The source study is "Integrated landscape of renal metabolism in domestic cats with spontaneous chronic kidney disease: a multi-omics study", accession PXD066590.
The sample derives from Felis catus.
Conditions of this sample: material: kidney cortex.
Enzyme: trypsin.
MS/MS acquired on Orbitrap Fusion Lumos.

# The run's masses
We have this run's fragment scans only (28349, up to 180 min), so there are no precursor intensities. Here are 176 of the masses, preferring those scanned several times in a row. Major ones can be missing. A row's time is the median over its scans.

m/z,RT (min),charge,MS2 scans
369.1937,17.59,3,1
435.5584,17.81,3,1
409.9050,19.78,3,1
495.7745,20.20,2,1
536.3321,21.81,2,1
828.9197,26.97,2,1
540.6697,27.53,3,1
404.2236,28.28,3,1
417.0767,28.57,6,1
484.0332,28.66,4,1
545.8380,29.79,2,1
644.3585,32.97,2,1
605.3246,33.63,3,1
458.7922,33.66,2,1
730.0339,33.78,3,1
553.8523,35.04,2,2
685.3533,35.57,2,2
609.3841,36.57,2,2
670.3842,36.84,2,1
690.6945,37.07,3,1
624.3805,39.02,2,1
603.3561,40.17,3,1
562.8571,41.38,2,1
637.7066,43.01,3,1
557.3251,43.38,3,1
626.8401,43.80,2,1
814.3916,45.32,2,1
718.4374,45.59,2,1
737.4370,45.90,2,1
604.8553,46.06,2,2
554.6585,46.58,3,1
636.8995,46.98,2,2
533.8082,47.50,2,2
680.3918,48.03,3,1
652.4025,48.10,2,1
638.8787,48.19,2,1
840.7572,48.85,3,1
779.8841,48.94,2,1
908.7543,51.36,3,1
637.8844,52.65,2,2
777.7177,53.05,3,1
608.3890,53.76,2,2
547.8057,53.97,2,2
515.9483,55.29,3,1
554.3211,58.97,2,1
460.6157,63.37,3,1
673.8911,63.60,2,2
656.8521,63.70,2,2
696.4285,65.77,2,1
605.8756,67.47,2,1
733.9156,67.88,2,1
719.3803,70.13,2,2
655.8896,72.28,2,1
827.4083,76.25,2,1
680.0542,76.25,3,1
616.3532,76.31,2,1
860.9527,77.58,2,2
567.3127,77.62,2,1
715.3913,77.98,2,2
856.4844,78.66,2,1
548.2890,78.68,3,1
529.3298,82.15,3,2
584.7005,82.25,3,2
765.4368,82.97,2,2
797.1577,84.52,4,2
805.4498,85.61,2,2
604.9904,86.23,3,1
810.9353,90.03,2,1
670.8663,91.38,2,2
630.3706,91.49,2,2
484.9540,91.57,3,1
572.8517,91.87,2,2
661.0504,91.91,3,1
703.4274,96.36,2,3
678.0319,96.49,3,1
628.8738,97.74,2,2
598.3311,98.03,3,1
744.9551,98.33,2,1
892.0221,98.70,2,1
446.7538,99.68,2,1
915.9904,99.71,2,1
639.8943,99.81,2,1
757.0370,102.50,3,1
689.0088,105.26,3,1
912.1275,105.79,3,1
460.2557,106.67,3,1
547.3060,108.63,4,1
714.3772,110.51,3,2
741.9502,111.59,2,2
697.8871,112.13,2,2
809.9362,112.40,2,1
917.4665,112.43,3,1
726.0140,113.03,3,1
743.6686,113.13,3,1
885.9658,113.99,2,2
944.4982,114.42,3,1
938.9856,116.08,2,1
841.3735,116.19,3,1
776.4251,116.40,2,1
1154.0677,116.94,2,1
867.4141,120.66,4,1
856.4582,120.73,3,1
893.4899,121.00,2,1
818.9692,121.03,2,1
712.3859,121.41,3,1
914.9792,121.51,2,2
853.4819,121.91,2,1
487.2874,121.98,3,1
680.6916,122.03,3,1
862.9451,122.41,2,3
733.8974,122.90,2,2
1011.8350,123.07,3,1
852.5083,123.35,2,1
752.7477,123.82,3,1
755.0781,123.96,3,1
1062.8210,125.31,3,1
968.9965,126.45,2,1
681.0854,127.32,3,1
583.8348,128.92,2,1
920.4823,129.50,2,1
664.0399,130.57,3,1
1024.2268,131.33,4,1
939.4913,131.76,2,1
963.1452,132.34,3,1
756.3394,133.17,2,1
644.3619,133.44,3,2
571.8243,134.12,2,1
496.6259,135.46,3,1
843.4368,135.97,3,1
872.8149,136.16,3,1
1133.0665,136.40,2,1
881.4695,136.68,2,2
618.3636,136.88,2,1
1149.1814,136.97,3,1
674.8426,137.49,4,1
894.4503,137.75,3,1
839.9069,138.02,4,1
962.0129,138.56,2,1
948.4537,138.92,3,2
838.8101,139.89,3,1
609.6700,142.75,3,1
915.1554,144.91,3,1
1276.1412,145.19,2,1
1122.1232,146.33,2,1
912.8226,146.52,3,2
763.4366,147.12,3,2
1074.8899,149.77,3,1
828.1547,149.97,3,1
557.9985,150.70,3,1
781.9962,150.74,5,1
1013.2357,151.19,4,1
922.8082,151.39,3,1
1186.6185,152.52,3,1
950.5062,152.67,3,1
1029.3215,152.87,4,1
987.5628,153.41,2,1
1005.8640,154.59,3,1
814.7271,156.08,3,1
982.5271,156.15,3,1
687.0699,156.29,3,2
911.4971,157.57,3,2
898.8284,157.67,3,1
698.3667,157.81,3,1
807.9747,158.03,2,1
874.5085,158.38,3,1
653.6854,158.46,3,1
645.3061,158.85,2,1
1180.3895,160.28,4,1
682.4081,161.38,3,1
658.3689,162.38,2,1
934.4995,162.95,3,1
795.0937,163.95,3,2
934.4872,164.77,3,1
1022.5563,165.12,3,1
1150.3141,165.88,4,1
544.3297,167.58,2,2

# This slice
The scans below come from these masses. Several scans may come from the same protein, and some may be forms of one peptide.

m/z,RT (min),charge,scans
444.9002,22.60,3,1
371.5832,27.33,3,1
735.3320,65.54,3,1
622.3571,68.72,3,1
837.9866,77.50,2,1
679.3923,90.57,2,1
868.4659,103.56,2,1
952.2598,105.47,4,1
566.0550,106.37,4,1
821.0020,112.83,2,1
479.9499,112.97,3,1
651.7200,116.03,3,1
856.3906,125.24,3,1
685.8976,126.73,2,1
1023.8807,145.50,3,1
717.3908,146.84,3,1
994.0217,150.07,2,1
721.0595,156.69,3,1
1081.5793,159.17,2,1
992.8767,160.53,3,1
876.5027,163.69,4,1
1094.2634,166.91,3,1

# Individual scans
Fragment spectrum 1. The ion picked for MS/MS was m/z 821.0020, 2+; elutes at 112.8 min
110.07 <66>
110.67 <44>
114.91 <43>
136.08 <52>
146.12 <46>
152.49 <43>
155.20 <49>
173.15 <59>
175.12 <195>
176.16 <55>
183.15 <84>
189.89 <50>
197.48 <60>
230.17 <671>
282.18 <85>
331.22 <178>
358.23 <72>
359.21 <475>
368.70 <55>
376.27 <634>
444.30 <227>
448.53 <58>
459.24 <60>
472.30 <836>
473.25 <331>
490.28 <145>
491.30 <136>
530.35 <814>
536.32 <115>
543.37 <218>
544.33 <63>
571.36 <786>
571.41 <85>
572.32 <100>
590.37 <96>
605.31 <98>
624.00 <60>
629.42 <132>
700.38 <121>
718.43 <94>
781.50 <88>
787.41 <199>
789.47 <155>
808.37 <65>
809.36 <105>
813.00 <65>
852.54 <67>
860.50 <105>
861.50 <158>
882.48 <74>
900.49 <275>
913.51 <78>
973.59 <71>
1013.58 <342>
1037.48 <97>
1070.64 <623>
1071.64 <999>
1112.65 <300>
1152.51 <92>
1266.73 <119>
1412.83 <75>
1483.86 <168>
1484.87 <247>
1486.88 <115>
Best match: [+229.1629]-ELVPIAAQVDK[+229.1629] (confident)
From: short-chain acyl-CoA dehydrogenase (ACADS, A0ABI7YVR7)
Matched peaks:
m/z 376.27: y1
m/z 491.30: y2
m/z 590.37: y3
m/z 718.43: y4
m/z 789.47: y5
m/z 860.50: y6
m/z 973.59: y7
m/z 1070.64: y8
m/z 359.21: b1
m/z 472.30: b2
m/z 571.36: b3
m/z 781.50: b5
m/z 852.54: b6
m/z 331.22: a1
m/z 444.30: a2
m/z 543.37: a3
m/z 282.18: int. PIA
m/z 230.17: intact tag

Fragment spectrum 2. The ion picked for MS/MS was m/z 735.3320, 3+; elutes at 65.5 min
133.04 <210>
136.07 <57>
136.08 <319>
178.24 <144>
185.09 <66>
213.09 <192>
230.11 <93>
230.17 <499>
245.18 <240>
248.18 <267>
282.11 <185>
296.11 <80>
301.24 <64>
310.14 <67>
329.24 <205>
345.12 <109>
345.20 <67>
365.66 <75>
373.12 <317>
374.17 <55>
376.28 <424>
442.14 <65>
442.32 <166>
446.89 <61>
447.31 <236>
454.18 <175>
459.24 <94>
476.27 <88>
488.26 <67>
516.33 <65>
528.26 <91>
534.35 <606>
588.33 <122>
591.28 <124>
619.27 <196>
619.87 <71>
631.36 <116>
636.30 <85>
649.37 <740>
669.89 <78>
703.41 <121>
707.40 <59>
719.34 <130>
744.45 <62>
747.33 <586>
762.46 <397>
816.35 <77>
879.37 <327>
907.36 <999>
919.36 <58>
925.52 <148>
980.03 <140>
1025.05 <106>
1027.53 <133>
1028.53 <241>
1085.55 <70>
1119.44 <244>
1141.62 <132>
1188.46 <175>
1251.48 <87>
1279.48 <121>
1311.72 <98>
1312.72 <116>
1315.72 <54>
Best match: [+229.1629]-DNC[+57.0215]QC[+57.0215]PDC[+57.0215]YLDSAK[+229.1629] (confident)
From: gamma-butyrobetaine dioxygenase (BBOX1, A0ABI7XT10)
Matched peaks:
m/z 376.28: y1
m/z 447.31: y2
m/z 534.35: y3
m/z 649.37: y4
m/z 762.46: y5
m/z 925.52: y6
m/z 1085.55: y7
m/z 345.20: b1
m/z 459.24: b2
m/z 619.27: b3
m/z 747.33: b4
m/z 907.36: b5
m/z 1119.44: b7
m/z 1279.48: b8
m/z 516.33: y3-18
m/z 631.36: y4-18
m/z 744.45: y5-18
m/z 591.28: a3
m/z 719.34: a4
m/z 879.37: a5
m/z 1251.48: a8
m/z 185.09: int. PD-28
m/z 213.09: int. PD
m/z 373.12: int. C[+57.0215]PD
m/z 133.04: immonium C(cam)
m/z 136.08: immonium Y
m/z 230.17: intact tag

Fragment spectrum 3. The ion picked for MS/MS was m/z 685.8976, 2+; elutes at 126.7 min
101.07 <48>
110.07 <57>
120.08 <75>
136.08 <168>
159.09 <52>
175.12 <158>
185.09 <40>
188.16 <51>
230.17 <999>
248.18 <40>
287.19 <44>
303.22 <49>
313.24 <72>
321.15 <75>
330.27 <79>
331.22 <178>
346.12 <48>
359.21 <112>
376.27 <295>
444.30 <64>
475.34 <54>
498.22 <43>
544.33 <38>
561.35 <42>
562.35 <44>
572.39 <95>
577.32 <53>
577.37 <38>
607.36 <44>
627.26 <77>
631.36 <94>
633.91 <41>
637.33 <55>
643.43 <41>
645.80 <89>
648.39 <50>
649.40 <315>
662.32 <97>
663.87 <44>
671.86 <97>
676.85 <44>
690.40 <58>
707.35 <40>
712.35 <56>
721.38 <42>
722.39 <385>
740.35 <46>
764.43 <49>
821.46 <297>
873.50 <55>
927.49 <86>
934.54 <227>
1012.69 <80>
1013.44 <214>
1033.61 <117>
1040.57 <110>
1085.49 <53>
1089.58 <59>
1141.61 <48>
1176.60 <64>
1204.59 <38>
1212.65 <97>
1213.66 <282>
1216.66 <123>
Best match: [+229.1629]-TLYDVIVYR (confident)
From: CAF17 C-terminal domain-containing protein (IBA57, A0ABI7ZZ04)
Matched peaks:
m/z 175.12: y1
m/z 649.40: y5
m/z 764.43: y6
m/z 927.49: y7
m/z 1040.57: y8
m/z 331.22: b1
m/z 444.30: b2
m/z 607.36: b3
m/z 722.39: b4
m/z 821.46: b5
m/z 934.54: b6
m/z 1033.61: b7
m/z 321.15: y2-17
m/z 303.22: a1
m/z 136.08: immonium Y
m/z 230.17: intact tag

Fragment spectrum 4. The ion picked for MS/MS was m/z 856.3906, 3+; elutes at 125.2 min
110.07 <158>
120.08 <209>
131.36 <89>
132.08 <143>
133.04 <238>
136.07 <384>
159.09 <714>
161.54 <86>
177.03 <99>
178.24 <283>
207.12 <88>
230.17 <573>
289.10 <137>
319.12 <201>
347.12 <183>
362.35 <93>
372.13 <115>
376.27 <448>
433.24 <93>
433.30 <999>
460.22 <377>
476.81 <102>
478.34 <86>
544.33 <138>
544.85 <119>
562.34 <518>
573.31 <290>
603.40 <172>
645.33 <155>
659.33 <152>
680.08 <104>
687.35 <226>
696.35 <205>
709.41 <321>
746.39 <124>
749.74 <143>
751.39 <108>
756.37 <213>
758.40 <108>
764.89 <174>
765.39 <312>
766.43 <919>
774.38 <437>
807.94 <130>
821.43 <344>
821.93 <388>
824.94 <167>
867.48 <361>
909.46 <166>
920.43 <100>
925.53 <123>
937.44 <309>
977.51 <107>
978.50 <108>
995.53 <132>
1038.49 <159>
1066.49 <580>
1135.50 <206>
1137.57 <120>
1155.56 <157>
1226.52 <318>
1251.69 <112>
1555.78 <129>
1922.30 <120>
Best match: [+229.1629]-DDINSYEC[+57.0215]WC[+57.0215]QTGFEGK[+229.1629] (confident)
From: Coagulation factor IX (F9, Q6SA95)
Matched peaks:
m/z 376.27: y1
m/z 433.30: y2
m/z 562.34: y3
m/z 709.41: y4
m/z 766.43: y5
m/z 867.48: y6
m/z 995.53: y7
m/z 1155.56: y8
m/z 460.22: b2
m/z 573.31: b3
m/z 687.35: b4
m/z 774.38: b5
m/z 937.44: b6
m/z 1066.49: b7
m/z 1226.52: b8
m/z 544.33: y3-18
m/z 977.51: y7-18
m/z 978.50: y7-17
m/z 756.37: b5-18
m/z 746.39: a5
m/z 909.46: a6
m/z 1038.49: a7
m/z 289.10: int. C[+57.0215]Q
m/z 319.12: int. C[+57.0215]W-28
m/z 347.12: int. C[+57.0215]W
m/z 120.08: immonium F
m/z 133.04: immonium C(cam)
m/z 136.07: immonium Y
m/z 159.09: immonium W
m/z 230.17: intact tag

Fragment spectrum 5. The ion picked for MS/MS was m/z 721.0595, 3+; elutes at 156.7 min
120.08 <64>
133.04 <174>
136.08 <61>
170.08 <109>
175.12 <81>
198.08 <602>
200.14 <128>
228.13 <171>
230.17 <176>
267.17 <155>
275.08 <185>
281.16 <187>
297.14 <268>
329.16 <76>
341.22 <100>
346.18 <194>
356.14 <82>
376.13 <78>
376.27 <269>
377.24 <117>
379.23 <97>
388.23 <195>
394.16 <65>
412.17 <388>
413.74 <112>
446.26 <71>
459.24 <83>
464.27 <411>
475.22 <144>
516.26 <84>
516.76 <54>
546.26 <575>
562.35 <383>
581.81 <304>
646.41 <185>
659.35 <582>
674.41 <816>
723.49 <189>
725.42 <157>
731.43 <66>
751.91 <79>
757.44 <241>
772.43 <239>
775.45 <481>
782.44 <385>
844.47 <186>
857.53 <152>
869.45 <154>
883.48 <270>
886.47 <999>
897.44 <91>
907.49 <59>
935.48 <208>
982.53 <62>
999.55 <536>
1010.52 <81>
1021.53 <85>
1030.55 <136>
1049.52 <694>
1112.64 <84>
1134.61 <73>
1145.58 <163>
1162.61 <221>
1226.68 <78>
Best match: [+229.1629]-FSPLTC[+57.0215]NLINLLAENGR (confident)
From: ATP synthase peripheral stalk subunit OSCP, mitochondrial (ATP5PO, A0ABI7YNG7)
Matched peaks:
m/z 175.12: y1
m/z 346.18: y3
m/z 475.22: y4
m/z 546.26: y5
m/z 659.35: y6
m/z 772.43: y7
m/z 886.47: y8
m/z 999.55: y9
m/z 1112.64: y10
m/z 1226.68: y11
m/z 377.24: b1
m/z 464.27: b2
m/z 674.41: b4
m/z 775.45: b5
m/z 935.48: b6
m/z 1049.52: b7
m/z 1162.61: b8
m/z 329.16: y3-17
m/z 869.45: y8-17
m/z 982.53: y9-17
m/z 446.26: b2-18
m/z 757.44: b5-18
m/z 1145.58: b8-17
m/z 646.41: a4
m/z 907.49: a6
m/z 1021.53: a7
m/z 1134.61: a8
m/z 200.14: int. NL-28
m/z 228.13: int. NL
m/z 275.08: int. C[+57.0215]N
m/z 341.22: int. NLI
m/z 376.13: int. TC[+57.0215]N
m/z 120.08: immonium F
m/z 133.04: immonium C(cam)
m/z 230.17: intact tag

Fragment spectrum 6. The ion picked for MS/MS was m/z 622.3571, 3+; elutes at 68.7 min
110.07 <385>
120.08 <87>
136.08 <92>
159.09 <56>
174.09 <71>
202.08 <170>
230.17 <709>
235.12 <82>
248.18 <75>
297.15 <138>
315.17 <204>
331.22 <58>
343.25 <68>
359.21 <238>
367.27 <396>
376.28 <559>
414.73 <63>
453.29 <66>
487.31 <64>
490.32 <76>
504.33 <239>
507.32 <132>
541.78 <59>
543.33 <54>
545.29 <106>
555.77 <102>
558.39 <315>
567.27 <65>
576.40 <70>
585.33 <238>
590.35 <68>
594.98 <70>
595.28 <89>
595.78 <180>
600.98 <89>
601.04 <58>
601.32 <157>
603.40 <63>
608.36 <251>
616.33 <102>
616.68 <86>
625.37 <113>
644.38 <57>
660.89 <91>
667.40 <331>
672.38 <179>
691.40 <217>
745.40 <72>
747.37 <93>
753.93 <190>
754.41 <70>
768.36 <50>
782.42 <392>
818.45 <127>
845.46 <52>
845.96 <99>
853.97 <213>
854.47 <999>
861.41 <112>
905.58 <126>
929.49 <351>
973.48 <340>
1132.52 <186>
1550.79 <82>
Best match: [+229.1629]-EWAMNVGDK[+229.1629]K[+229.1629] (confident)
From: Catechol O-methyltransferase (COMT, A0ABI7ZH93)
Matched peaks:
m/z 376.28: y1
m/z 367.27: y2^2+
m/z 905.58: y4
m/z 453.29: y4^2+
m/z 625.37: y7^2+
m/z 660.89: y8^2+
m/z 753.93: y9^2+
m/z 359.21: b1
m/z 545.29: b2
m/z 616.33: b3
m/z 747.37: b4
m/z 861.41: b5
m/z 1132.52: b8
m/z 745.40: b9^2+
m/z 331.22: a1
m/z 616.68: precursor-17^3+
m/z 159.09: immonium W
m/z 230.17: intact tag

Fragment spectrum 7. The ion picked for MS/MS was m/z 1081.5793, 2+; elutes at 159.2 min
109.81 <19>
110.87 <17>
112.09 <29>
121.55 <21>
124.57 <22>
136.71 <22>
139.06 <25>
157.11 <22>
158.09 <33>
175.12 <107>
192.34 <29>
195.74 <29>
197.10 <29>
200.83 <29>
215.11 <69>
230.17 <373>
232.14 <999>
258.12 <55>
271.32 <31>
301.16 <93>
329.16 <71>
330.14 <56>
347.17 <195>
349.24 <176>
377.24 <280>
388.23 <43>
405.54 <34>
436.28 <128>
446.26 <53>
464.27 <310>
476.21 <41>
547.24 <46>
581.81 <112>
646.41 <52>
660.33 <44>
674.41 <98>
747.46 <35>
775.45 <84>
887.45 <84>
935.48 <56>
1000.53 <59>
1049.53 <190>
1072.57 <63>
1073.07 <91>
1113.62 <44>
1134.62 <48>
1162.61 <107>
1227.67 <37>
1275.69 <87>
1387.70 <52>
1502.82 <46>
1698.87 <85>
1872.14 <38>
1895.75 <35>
Compared with scan 5, the neutral mass is about 0.99 Da heavier. The peaks in common include scan 5's b1, b2, b4, b5, b6, b7, b8 and y1. Moved by the same mass: scan 5's y3 to 347.17, y4 to 476.21, y5 to 547.24, y6 to 660.33, y8 to 887.45.
Best match: [+229.1629]-FSPLTC[+57.0215]NLINLLAEN[+0.9840]GR (confident)
From: ATP synthase peripheral stalk subunit OSCP, mitochondrial (ATP5PO, A0ABI7YNG7)
Matched peaks:
m/z 175.12: y1
m/z 232.14: y2
m/z 347.17: y3
m/z 476.21: y4
m/z 547.24: y5
m/z 660.33: y6
m/z 887.45: y8
m/z 1000.53: y9
m/z 1113.62: y10
m/z 1227.67: y11
m/z 1387.70: y12
m/z 1698.87: y15
m/z 377.24: b1
m/z 464.27: b2
m/z 674.41: b4
m/z 775.45: b5
m/z 935.48: b6
m/z 1049.53: b7
m/z 1162.61: b8
m/z 1275.69: b9
m/z 1502.82: b11
m/z 157.11: y1-18
m/z 158.09: y1-17
m/z 215.11: y2-17
m/z 329.16: y3-18
m/z 330.14: y3-17
m/z 446.26: b2-18
m/z 349.24: a1
m/z 436.28: a2
m/z 646.41: a4
m/z 747.46: a5
m/z 1134.62: a8
m/z 1072.57: precursor-18^2+
m/z 1073.07: precursor-17^2+
m/z 112.09: immonium R-17
m/z 230.17: intact tag

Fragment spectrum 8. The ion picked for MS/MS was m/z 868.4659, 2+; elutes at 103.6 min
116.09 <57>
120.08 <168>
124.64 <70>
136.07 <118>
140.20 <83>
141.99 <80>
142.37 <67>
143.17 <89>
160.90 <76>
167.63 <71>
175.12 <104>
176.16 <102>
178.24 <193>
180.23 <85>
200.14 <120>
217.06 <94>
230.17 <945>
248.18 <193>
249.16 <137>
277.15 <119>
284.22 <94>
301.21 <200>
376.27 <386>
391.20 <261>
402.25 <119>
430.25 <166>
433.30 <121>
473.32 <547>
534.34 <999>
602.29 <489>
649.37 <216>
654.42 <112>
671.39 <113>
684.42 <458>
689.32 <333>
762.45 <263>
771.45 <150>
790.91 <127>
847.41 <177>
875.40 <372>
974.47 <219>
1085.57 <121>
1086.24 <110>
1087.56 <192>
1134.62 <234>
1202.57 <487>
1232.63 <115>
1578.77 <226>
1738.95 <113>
Best match: [+229.1629]-AEGDSWVLN[+0.9840]GTK[+229.1629] (confident)
From: short-chain acyl-CoA dehydrogenase (ACADS, A0ABI7YVR7)
Matched peaks:
m/z 376.27: y1
m/z 534.34: y3
m/z 649.37: y4
m/z 762.45: y5
m/z 1134.62: y8
m/z 301.21: b1
m/z 430.25: b2
m/z 602.29: b4
m/z 689.32: b5
m/z 875.40: b6
m/z 974.47: b7
m/z 1087.56: b8
m/z 1202.57: b9
m/z 1232.63: y9-17
m/z 402.25: a2
m/z 847.41: a6
m/z 230.17: intact tag

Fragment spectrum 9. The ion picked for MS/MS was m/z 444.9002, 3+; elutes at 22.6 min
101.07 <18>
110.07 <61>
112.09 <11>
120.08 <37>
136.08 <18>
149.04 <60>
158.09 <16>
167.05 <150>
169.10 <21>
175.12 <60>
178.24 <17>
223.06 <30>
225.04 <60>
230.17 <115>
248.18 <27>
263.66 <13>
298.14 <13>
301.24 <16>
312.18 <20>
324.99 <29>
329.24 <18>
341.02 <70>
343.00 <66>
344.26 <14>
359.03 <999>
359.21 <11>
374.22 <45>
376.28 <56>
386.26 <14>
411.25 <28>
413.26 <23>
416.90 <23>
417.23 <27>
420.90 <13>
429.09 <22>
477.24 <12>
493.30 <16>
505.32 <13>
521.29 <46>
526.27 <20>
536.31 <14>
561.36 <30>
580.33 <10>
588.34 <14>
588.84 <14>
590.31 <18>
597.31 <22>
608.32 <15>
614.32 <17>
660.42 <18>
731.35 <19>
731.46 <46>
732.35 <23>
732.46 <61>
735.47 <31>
Best match: [+229.1629]-GSFSQADVHR (confident)
From: Transcription factor p65 (RELA, A0A0D6CBM2)
Matched peaks:
m/z 175.12: y1
m/z 312.18: y2
m/z 411.25: y3
m/z 526.27: y4
m/z 597.31: y5
m/z 374.22: b2
m/z 521.29: b3
m/z 608.32: b4
m/z 158.09: y1-17
m/z 590.31: b4-18
m/z 493.30: a3
m/z 580.33: a4
m/z 101.07: immonium Q
m/z 110.07: immonium H
m/z 112.09: immonium R-17
m/z 120.08: immonium F
m/z 230.17: intact tag

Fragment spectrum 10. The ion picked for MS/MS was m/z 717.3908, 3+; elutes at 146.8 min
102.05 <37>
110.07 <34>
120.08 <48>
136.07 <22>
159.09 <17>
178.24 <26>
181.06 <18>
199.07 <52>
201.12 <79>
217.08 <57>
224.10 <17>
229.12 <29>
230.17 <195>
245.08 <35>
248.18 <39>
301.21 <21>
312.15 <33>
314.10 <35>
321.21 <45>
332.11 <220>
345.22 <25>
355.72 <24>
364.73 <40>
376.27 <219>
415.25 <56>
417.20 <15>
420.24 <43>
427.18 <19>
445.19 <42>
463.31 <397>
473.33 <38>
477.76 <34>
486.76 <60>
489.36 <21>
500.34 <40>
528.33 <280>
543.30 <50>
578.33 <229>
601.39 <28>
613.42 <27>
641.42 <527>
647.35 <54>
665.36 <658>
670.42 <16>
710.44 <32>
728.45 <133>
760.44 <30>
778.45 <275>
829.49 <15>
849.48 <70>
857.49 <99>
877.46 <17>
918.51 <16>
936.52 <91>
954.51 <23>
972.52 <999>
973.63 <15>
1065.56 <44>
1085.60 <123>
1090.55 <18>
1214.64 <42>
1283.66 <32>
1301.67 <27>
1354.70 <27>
Best match: [+229.1629]-ANLISEDIESAISDSK[+229.1629] (confident)
From: SH3 domain-containing protein (EPS8, A0ABI7Z1D7)
Matched peaks:
m/z 376.27: y1
m/z 463.31: y2
m/z 578.33: y3
m/z 665.36: y4
m/z 778.45: y5
m/z 849.48: y6
m/z 936.52: y7
m/z 1065.56: y8
m/z 301.21: b1
m/z 415.25: b2
m/z 528.33: b3
m/z 641.42: b4
m/z 728.45: b5
m/z 857.49: b6
m/z 972.52: b7
m/z 1085.60: b8
m/z 1214.64: b9
m/z 1301.67: b10
m/z 647.35: y4-18
m/z 760.44: y5-18
m/z 918.51: y7-18
m/z 710.44: b5-18
m/z 954.51: b7-18
m/z 1283.66: b10-18
m/z 1354.70: b11-18
m/z 500.34: a3
m/z 613.42: a4
m/z 829.49: a6
m/z 199.07: int. SE-18
m/z 201.12: int. IS
m/z 217.08: int. SE
m/z 229.12: int. DI
m/z 245.08: int. ED
m/z 314.10: int. SED-18
m/z 332.11: int. SED
m/z 445.19: int. ISED
m/z 102.05: immonium E
m/z 230.17: intact tag

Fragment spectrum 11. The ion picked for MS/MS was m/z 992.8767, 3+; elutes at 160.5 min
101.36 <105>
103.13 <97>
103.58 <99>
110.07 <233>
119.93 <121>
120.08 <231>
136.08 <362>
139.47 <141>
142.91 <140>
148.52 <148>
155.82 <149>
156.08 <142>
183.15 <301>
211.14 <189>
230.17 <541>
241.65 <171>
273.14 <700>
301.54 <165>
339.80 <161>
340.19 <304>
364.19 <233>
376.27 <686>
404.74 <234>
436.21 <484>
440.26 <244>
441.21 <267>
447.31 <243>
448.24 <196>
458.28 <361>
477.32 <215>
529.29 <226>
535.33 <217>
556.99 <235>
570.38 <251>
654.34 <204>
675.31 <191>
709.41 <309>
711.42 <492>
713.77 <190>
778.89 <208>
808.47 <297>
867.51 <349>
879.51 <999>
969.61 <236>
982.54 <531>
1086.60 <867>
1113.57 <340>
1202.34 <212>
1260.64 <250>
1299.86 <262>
Best match: [+229.1629]-DLPPGVALPLESNLAFMN[+0.9840]GVSFTK[+229.1629] (fairly confident)
From: CAF17 C-terminal domain-containing protein (IBA57, A0ABI7ZZ04)
Matched peaks:
m/z 376.27: y1
m/z 477.32: y2
m/z 711.42: y4
m/z 867.51: y6
m/z 982.54: y7
m/z 1113.57: y8
m/z 1260.64: y9
m/z 458.28: b2
m/z 709.41: b5
m/z 808.47: b6
m/z 879.51: b7
m/z 340.19: int. PLE
m/z 535.33: int. PPGVAL
m/z 120.08: immonium F
m/z 230.17: intact tag

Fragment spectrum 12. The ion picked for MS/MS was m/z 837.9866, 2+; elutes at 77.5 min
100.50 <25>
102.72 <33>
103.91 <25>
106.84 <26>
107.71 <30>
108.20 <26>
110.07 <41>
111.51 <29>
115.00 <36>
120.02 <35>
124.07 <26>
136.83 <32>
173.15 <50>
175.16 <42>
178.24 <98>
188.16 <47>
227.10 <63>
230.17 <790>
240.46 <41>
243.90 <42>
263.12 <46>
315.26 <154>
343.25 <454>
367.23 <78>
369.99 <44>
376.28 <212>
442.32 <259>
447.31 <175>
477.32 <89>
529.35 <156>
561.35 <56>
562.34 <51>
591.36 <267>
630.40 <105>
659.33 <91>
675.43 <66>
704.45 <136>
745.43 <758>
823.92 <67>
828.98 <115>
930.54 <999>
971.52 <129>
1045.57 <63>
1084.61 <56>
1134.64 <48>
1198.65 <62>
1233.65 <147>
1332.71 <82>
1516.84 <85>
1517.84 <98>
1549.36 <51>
Best match: [+229.1629]-LVSTDPEINTK[+229.1629] (confident)
From: Nuclear migration protein nudC (NUDC, A0ABI8A7A7)
Matched peaks:
m/z 376.28: y1
m/z 477.32: y2
m/z 591.36: y3
m/z 704.45: y4
m/z 930.54: y6
m/z 1045.57: y7
m/z 1233.65: y9
m/z 1332.71: y10
m/z 343.25: b1
m/z 442.32: b2
m/z 529.35: b3
m/z 630.40: b4
m/z 745.43: b5
m/z 971.52: b7
m/z 1084.61: b8
m/z 1198.65: b9
m/z 315.26: a1
m/z 828.98: precursor-18^2+
m/z 227.10: int. PE
m/z 230.17: intact tag

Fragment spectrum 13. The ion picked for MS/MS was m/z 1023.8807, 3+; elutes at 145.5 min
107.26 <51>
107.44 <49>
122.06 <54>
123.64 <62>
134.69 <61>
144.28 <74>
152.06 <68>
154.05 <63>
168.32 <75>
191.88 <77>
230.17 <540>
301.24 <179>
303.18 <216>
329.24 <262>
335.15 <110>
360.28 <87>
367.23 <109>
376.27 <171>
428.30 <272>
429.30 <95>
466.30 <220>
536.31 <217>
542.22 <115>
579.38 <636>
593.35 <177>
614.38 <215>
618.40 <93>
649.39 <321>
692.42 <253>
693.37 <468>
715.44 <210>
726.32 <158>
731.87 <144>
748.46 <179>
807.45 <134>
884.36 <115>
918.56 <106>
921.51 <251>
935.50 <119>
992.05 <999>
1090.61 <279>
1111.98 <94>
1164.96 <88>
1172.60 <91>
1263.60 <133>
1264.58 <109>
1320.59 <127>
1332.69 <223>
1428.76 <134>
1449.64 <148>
Best match: [+229.1629]-HVIPMNPNTNDLFSAVGDGIVLC[+57.0215]K[+229.1629] (fairly confident)
From: Lymphocyte cytosolic protein 1 (LCP1, A0ABI7ZKA3)
Matched peaks:
m/z 376.27: y1
m/z 536.31: y2
m/z 649.39: y3
m/z 748.46: y4
m/z 918.56: y6
m/z 1090.61: y8
m/z 367.23: b1
m/z 466.30: b2
m/z 579.38: b3
m/z 921.51: b6
m/z 731.87: b11^2+
m/z 542.22: int. PNTND
m/z 230.17: intact tag

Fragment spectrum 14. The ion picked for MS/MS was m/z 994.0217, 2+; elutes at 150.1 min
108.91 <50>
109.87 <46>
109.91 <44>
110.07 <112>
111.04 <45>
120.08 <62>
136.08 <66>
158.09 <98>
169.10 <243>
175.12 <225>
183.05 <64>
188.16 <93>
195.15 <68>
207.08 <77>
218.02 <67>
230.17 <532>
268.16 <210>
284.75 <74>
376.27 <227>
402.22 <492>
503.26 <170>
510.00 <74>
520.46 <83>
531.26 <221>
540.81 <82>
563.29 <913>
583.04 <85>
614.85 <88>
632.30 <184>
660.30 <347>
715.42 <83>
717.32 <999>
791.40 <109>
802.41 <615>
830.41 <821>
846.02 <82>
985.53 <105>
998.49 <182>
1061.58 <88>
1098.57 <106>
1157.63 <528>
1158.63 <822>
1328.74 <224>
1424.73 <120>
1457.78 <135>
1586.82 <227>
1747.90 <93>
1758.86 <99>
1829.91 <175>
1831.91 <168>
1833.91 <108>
Best match: [+229.1629]-GDEEGIPAVVIDMSGLR (confident)
From: Lymphocyte cytosolic protein 1 (LCP1, A0ABI7ZKA3)
Matched peaks:
m/z 175.12: y1
m/z 563.29: y5
m/z 791.40: y7
m/z 1157.63: y11
m/z 402.22: b2
m/z 531.26: b3
m/z 660.30: b4
m/z 717.32: b5
m/z 830.41: b6
m/z 998.49: b8
m/z 158.09: y1-17
m/z 503.26: a3
m/z 632.30: a4
m/z 802.41: a6
m/z 169.10: int. PA
m/z 268.16: int. GIP
m/z 230.17: intact tag

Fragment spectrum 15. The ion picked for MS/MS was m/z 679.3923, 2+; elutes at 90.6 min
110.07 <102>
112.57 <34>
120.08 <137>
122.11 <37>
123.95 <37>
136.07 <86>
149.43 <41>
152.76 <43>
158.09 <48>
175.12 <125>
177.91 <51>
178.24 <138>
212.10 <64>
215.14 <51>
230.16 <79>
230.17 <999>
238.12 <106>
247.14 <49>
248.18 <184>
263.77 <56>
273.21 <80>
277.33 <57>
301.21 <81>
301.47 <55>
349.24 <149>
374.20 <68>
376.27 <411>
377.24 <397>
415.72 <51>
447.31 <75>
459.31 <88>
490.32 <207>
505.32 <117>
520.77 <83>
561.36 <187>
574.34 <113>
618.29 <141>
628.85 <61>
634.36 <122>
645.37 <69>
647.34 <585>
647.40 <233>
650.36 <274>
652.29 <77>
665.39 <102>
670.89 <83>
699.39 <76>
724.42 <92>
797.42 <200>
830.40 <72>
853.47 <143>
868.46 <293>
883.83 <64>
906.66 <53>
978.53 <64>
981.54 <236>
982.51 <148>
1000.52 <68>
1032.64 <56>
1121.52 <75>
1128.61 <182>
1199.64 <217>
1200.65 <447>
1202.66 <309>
Best match: [+229.1629]-FLAYEEK[+229.1629] (confident)
From: Lactoylglutathione lyase (GLO1, A0ABI7ZTD3)
Matched peaks:
m/z 376.27: y1
m/z 505.32: y2
m/z 634.36: y3
m/z 797.42: y4
m/z 868.46: y5
m/z 981.54: y6
m/z 377.24: b1
m/z 490.32: b2
m/z 561.36: b3
m/z 724.42: b4
m/z 853.47: b5
m/z 982.51: b6
m/z 349.24: a1
m/z 120.08: immonium F
m/z 136.07: immonium Y
m/z 230.17: intact tag

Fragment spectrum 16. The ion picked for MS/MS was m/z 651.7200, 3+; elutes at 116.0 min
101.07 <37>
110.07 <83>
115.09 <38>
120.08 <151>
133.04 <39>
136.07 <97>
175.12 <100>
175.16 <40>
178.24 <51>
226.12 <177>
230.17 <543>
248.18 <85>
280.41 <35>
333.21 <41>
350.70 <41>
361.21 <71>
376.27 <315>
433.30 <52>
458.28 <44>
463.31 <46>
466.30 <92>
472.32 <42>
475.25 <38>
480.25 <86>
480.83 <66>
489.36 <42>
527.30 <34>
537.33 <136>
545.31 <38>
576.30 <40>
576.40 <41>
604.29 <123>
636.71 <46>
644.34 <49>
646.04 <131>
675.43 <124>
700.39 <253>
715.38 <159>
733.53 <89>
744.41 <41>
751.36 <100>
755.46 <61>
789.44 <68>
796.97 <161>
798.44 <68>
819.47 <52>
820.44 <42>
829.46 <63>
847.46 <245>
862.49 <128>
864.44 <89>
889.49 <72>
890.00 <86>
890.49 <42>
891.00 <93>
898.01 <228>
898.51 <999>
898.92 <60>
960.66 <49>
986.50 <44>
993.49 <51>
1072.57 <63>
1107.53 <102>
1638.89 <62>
Best match: [+229.1629]-MNEFLENIK[+229.1629]K[+229.1629] (confident)
From: NIPSNAP domain-containing protein (NIPSNAP3B, A0ABI7WQD2)
Matched peaks:
m/z 376.27: y1
m/z 733.53: y2
m/z 960.66: y4
m/z 480.83: y4^2+
m/z 675.43: y7^2+
m/z 796.97: y9^2+
m/z 361.21: b1
m/z 475.25: b2
m/z 604.29: b3
m/z 751.36: b4
m/z 864.44: b5
m/z 993.49: b6
m/z 1107.53: b7
m/z 789.44: b9^2+
m/z 472.32: y4-17^2+
m/z 333.21: a1
m/z 576.30: a3
m/z 646.04: precursor-17^3+
m/z 120.08: immonium F
m/z 230.17: intact tag

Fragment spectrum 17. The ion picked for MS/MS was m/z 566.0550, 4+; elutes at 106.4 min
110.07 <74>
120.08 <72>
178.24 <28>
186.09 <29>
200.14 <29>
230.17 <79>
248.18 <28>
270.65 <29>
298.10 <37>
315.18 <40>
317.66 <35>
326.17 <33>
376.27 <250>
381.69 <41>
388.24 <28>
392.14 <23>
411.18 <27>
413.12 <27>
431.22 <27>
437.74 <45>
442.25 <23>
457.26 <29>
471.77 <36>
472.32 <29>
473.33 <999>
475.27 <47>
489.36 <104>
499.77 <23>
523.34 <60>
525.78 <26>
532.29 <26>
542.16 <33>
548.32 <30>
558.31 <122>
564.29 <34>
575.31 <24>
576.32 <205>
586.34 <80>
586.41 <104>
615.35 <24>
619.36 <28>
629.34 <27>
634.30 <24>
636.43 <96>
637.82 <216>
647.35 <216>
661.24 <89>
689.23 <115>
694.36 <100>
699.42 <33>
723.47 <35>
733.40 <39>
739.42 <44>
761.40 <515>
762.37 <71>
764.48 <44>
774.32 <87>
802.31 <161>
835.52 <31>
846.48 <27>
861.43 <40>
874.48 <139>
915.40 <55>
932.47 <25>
Best match: [+229.1629]-ASSTANLIFEDC[+57.0215]HIPK[+229.1629] (confident)
From: short-chain acyl-CoA dehydrogenase (ACADS, A0ABI7YVR7)
Matched peaks:
m/z 376.27: y1
m/z 473.33: y2
m/z 586.41: y3
m/z 723.47: y4
m/z 442.25: y5^2+
m/z 499.77: y6^2+
m/z 564.29: y7^2+
m/z 637.82: y8^2+
m/z 694.36: y9^2+
m/z 388.24: b2
m/z 475.27: b3
m/z 576.32: b4
m/z 647.35: b5
m/z 761.40: b6
m/z 874.48: b7
m/z 457.26: b3-18
m/z 558.31: b4-18
m/z 629.34: b5-18
m/z 548.32: a4
m/z 619.36: a5
m/z 733.40: a6
m/z 846.48: a7
m/z 186.09: int. AN
m/z 298.10: int. C[+57.0215]H
m/z 392.14: int. FED
m/z 411.18: int. C[+57.0215]HI
m/z 413.12: int. DC[+57.0215]H
m/z 542.16: int. EDC[+57.0215]H
m/z 110.07: immonium H
m/z 120.08: immonium F
m/z 230.17: intact tag

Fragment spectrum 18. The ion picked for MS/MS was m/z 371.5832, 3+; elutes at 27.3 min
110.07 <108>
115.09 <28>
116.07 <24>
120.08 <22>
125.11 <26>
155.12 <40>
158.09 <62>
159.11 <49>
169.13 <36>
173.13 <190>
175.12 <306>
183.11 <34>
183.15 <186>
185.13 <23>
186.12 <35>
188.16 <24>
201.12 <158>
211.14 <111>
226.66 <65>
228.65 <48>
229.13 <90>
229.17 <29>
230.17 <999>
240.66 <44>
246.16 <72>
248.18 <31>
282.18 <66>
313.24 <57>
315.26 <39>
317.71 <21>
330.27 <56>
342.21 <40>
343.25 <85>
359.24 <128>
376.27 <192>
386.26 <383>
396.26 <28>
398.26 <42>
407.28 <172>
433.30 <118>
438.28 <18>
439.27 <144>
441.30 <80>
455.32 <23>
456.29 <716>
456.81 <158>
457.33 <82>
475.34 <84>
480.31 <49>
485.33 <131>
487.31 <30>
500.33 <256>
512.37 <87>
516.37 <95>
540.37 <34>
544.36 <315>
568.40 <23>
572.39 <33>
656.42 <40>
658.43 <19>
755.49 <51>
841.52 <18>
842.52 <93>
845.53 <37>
Best match: LSVK[+229.1629]PLAR (confident)
From: Acetyl-CoA acetyltransferase, mitochondrial (ACAT1, A0ABI7XE45)
Matched peaks:
m/z 175.12: y1
m/z 246.16: y2
m/z 359.24: y3
m/z 456.29: y4
m/z 228.65: y4^2+
m/z 407.28: y5^2+
m/z 456.81: y6^2+
m/z 500.33: y7^2+
m/z 201.12: b2
m/z 158.09: y1-17
m/z 229.13: y2-17
m/z 342.21: y3-17
m/z 438.28: y4-18
m/z 439.27: y4-17
m/z 183.11: b2-18
m/z 282.18: b3-18
m/z 173.13: a2
m/z 544.36: int. SVK[+229.1629]
m/z 568.40: int. K[+229.1629]PL
m/z 230.17: intact tag

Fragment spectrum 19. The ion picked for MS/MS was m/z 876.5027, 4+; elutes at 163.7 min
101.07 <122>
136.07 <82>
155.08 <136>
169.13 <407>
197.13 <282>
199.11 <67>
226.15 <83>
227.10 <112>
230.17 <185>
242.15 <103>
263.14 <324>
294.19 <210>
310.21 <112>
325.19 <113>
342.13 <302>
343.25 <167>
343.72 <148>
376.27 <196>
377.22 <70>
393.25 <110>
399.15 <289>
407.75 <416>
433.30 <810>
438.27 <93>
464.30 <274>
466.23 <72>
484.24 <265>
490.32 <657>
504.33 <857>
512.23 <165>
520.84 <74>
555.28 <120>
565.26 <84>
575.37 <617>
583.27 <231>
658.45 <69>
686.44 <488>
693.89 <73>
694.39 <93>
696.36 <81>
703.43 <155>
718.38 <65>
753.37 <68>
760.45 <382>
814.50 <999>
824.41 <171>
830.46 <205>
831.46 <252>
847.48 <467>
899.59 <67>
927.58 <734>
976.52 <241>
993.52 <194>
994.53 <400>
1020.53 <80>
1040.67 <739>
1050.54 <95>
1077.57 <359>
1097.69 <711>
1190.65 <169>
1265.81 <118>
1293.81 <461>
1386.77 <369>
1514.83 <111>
Best match: [+229.1629]-LFPVQLLGPVPEDGIALGAPVLTESGQAAGK[+229.1629] (confident)
From: CAF17 C-terminal domain-containing protein (IBA57, A0ABI7ZZ04)
Matched peaks:
m/z 376.27: y1
m/z 433.30: y2
m/z 504.33: y3
m/z 575.37: y4
m/z 703.43: y5
m/z 760.45: y6
m/z 847.48: y7
m/z 976.52: y8
m/z 1077.57: y9
m/z 1190.65: y10
m/z 1386.77: y12
m/z 693.89: y12^2+
m/z 1514.83: y14
m/z 343.25: b1
m/z 490.32: b2
m/z 686.44: b4
m/z 814.50: b5
m/z 927.58: b6
m/z 1040.67: b7
m/z 1097.69: b8
m/z 1293.81: b10
m/z 830.46: y7-17
m/z 658.45: a4
m/z 899.59: a6
m/z 1265.81: a10
m/z 155.08: int. GP
m/z 169.13: int. PV-28
m/z 197.13: int. PV
m/z 199.11: int. PE-28
m/z 227.10: int. PE
m/z 242.15: int. QL
m/z 310.21: int. PVL
m/z 325.19: int. PVQ
m/z 342.13: int. PED
m/z 399.15: int. PEDG
m/z 438.27: int. PVQL
m/z 512.23: int. PEDGI
m/z 583.27: int. PEDGIA
m/z 101.07: immonium Q
m/z 230.17: intact tag
m/z 694.39: y12^2+ isotope

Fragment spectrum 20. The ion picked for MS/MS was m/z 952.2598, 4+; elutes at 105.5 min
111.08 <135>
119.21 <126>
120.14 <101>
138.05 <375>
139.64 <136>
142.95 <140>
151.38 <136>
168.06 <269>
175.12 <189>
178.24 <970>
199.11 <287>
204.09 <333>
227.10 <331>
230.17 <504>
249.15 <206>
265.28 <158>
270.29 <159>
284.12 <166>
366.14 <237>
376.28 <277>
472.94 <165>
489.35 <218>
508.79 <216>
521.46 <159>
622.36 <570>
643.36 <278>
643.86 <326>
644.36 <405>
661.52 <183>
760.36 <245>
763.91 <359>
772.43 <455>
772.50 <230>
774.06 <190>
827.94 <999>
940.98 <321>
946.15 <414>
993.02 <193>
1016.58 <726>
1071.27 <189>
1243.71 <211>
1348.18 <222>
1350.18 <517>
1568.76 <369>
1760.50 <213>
Best match: [+229.1629]-K[+229.1629]GQPSSAEPEGQPESQPELSGPLPTAEELK[+229.1629] picked at isotope +1 (fairly confident)
From: TNF alpha induced protein 2 (TNFAIP2, A0ABI7X1I2)
Matched peaks:
m/z 376.28: y1
m/z 489.35: y2
m/z 1016.58: y7
m/z 508.79: y7^2+
m/z 772.50: b3
m/z 1243.71: b8
m/z 622.36: b8^2+
m/z 763.91: b11^2+
m/z 827.94: b12^2+
m/z 940.98: b14^2+
m/z 284.12: int. PEG
m/z 230.17: intact tag

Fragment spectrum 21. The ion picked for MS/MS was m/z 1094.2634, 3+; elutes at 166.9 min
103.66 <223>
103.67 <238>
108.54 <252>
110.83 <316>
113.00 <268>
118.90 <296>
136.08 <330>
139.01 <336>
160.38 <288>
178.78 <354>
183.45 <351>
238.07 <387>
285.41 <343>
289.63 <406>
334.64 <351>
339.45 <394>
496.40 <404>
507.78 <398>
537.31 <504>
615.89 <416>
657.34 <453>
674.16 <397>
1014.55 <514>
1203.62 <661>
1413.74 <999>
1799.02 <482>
Best match: [+229.1629]-GPDSAPFLLGLLTNELPLPGPADGATPPPAR (tentative)
From: CAF17 C-terminal domain-containing protein (IBA57, A0ABI7ZZ04), if the peptide is right
Matched peaks:
m/z 537.31: y5
m/z 1203.62: y13
m/z 1413.74: y15
m/z 657.34: b5
m/z 1014.55: b8

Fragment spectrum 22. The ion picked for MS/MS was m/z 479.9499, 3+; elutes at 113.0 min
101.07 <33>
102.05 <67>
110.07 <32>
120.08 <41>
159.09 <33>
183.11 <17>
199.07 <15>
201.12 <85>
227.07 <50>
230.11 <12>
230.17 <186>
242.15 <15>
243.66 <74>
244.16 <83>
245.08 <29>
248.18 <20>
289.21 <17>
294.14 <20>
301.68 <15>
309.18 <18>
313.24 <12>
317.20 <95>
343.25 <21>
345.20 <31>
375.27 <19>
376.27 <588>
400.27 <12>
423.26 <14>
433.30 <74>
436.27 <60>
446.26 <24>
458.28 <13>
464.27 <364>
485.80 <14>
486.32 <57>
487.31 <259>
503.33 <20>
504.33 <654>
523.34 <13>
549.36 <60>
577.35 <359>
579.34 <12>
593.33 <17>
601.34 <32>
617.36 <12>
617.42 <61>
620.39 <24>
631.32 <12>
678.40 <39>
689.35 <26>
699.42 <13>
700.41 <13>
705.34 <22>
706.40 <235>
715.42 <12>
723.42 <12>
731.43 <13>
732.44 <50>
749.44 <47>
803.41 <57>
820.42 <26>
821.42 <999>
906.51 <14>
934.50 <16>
Best match: [+229.1629]-SFLEDIQK[+229.1629] (confident)
From: 6-phosphogluconate dehydrogenase, decarboxylating (PGD, A0ABI8A0Y7)
Matched peaks:
m/z 376.27: y1
m/z 504.33: y2
m/z 617.42: y3
m/z 732.44: y4
m/z 317.20: b1
m/z 464.27: b2
m/z 577.35: b3
m/z 706.40: b4
m/z 821.42: b5
m/z 934.50: b6
m/z 486.32: y2-18
m/z 487.31: y2-17
m/z 244.16: y2-17^2+
m/z 715.42: y4-17
m/z 446.26: b2-18
m/z 803.41: b5-18
m/z 289.21: a1
m/z 436.27: a2
m/z 549.36: a3
m/z 678.40: a4
m/z 906.51: a6
m/z 227.07: int. ED-18
m/z 242.15: int. IQ
m/z 245.08: int. ED
m/z 101.07: immonium Q
m/z 102.05: immonium E
m/z 120.08: immonium F
m/z 230.17: intact tag

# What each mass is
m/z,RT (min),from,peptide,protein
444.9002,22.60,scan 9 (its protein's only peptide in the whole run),[+229.1629]-GSFSQADVHR,RELA (rests on one peptide)
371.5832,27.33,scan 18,LSVK[+229.1629]PLAR,ACAT1
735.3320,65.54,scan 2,[+229.1629]-DNC[+57.0215]QC[+57.0215]PDC[+57.0215]YLDSAK[+229.1629],BBOX1
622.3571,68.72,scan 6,[+229.1629]-EWAMNVGDK[+229.1629]K[+229.1629],COMT
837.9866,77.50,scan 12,[+229.1629]-LVSTDPEINTK[+229.1629],NUDC
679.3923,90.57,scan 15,[+229.1629]-FLAYEEK[+229.1629],GLO1
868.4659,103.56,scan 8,[+229.1629]-AEGDSWVLN[+0.9840]GTK[+229.1629],ACADS
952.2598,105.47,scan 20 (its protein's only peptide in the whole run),[+229.1629]-K[+229.1629]GQPSSAEPEGQPESQPELSGPLPTAEELK[+229.1629] picked at isotope +1,TNFAIP2 (rests on one peptide)
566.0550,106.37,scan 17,[+229.1629]-ASSTANLIFEDC[+57.0215]HIPK[+229.1629],ACADS
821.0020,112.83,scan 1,[+229.1629]-ELVPIAAQVDK[+229.1629],ACADS
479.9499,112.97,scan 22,[+229.1629]-SFLEDIQK[+229.1629],PGD
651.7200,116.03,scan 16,[+229.1629]-MNEFLENIK[+229.1629]K[+229.1629],NIPSNAP3B
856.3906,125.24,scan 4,[+229.1629]-DDINSYEC[+57.0215]WC[+57.0215]QTGFEGK[+229.1629],F9
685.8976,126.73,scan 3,[+229.1629]-TLYDVIVYR,IBA57
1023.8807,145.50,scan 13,[+229.1629]-HVIPMNPNTNDLFSAVGDGIVLC[+57.0215]K[+229.1629],LCP1
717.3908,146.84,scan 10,[+229.1629]-ANLISEDIESAISDSK[+229.1629],EPS8
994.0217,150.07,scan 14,[+229.1629]-GDEEGIPAVVIDMSGLR,LCP1
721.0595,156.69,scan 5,[+229.1629]-FSPLTC[+57.0215]NLINLLAENGR,ATP5PO
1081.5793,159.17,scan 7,[+229.1629]-FSPLTC[+57.0215]NLINLLAEN[+0.9840]GR,ATP5PO
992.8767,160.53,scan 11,[+229.1629]-DLPPGVALPLESNLAFMN[+0.9840]GVSFTK[+229.1629],IBA57
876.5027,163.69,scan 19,[+229.1629]-LFPVQLLGPVPEDGIALGAPVLTESGQAAGK[+229.1629],IBA57
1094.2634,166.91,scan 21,[+229.1629]-GPDSAPFLLGLLTNELPLPGPADGATPPPAR (uncertain),"IBA57, if the peptide is right"

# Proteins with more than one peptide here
- Scans 1, 8 and 17: 3 peptides of short-chain acyl-CoA dehydrogenase (ACADS, A0ABI7YVR7). These scans cover residues 52-62, 172-183 and 235-250 of its 412 residues.
- Scans 3, 11 and 19: 3 peptides of CAF17 C-terminal domain-containing protein (IBA57, A0ABI7ZZ04). These scans cover residues 211-219, 343-366 and 388-418 of its 465 residues. Scan 21 may belong here too.
- Scans 13 and 14: 2 peptides of Lymphocyte cytosolic protein 1 (LCP1, A0ABI7ZKA3). These scans cover residues 266-289 and 434-450 of its 751 residues.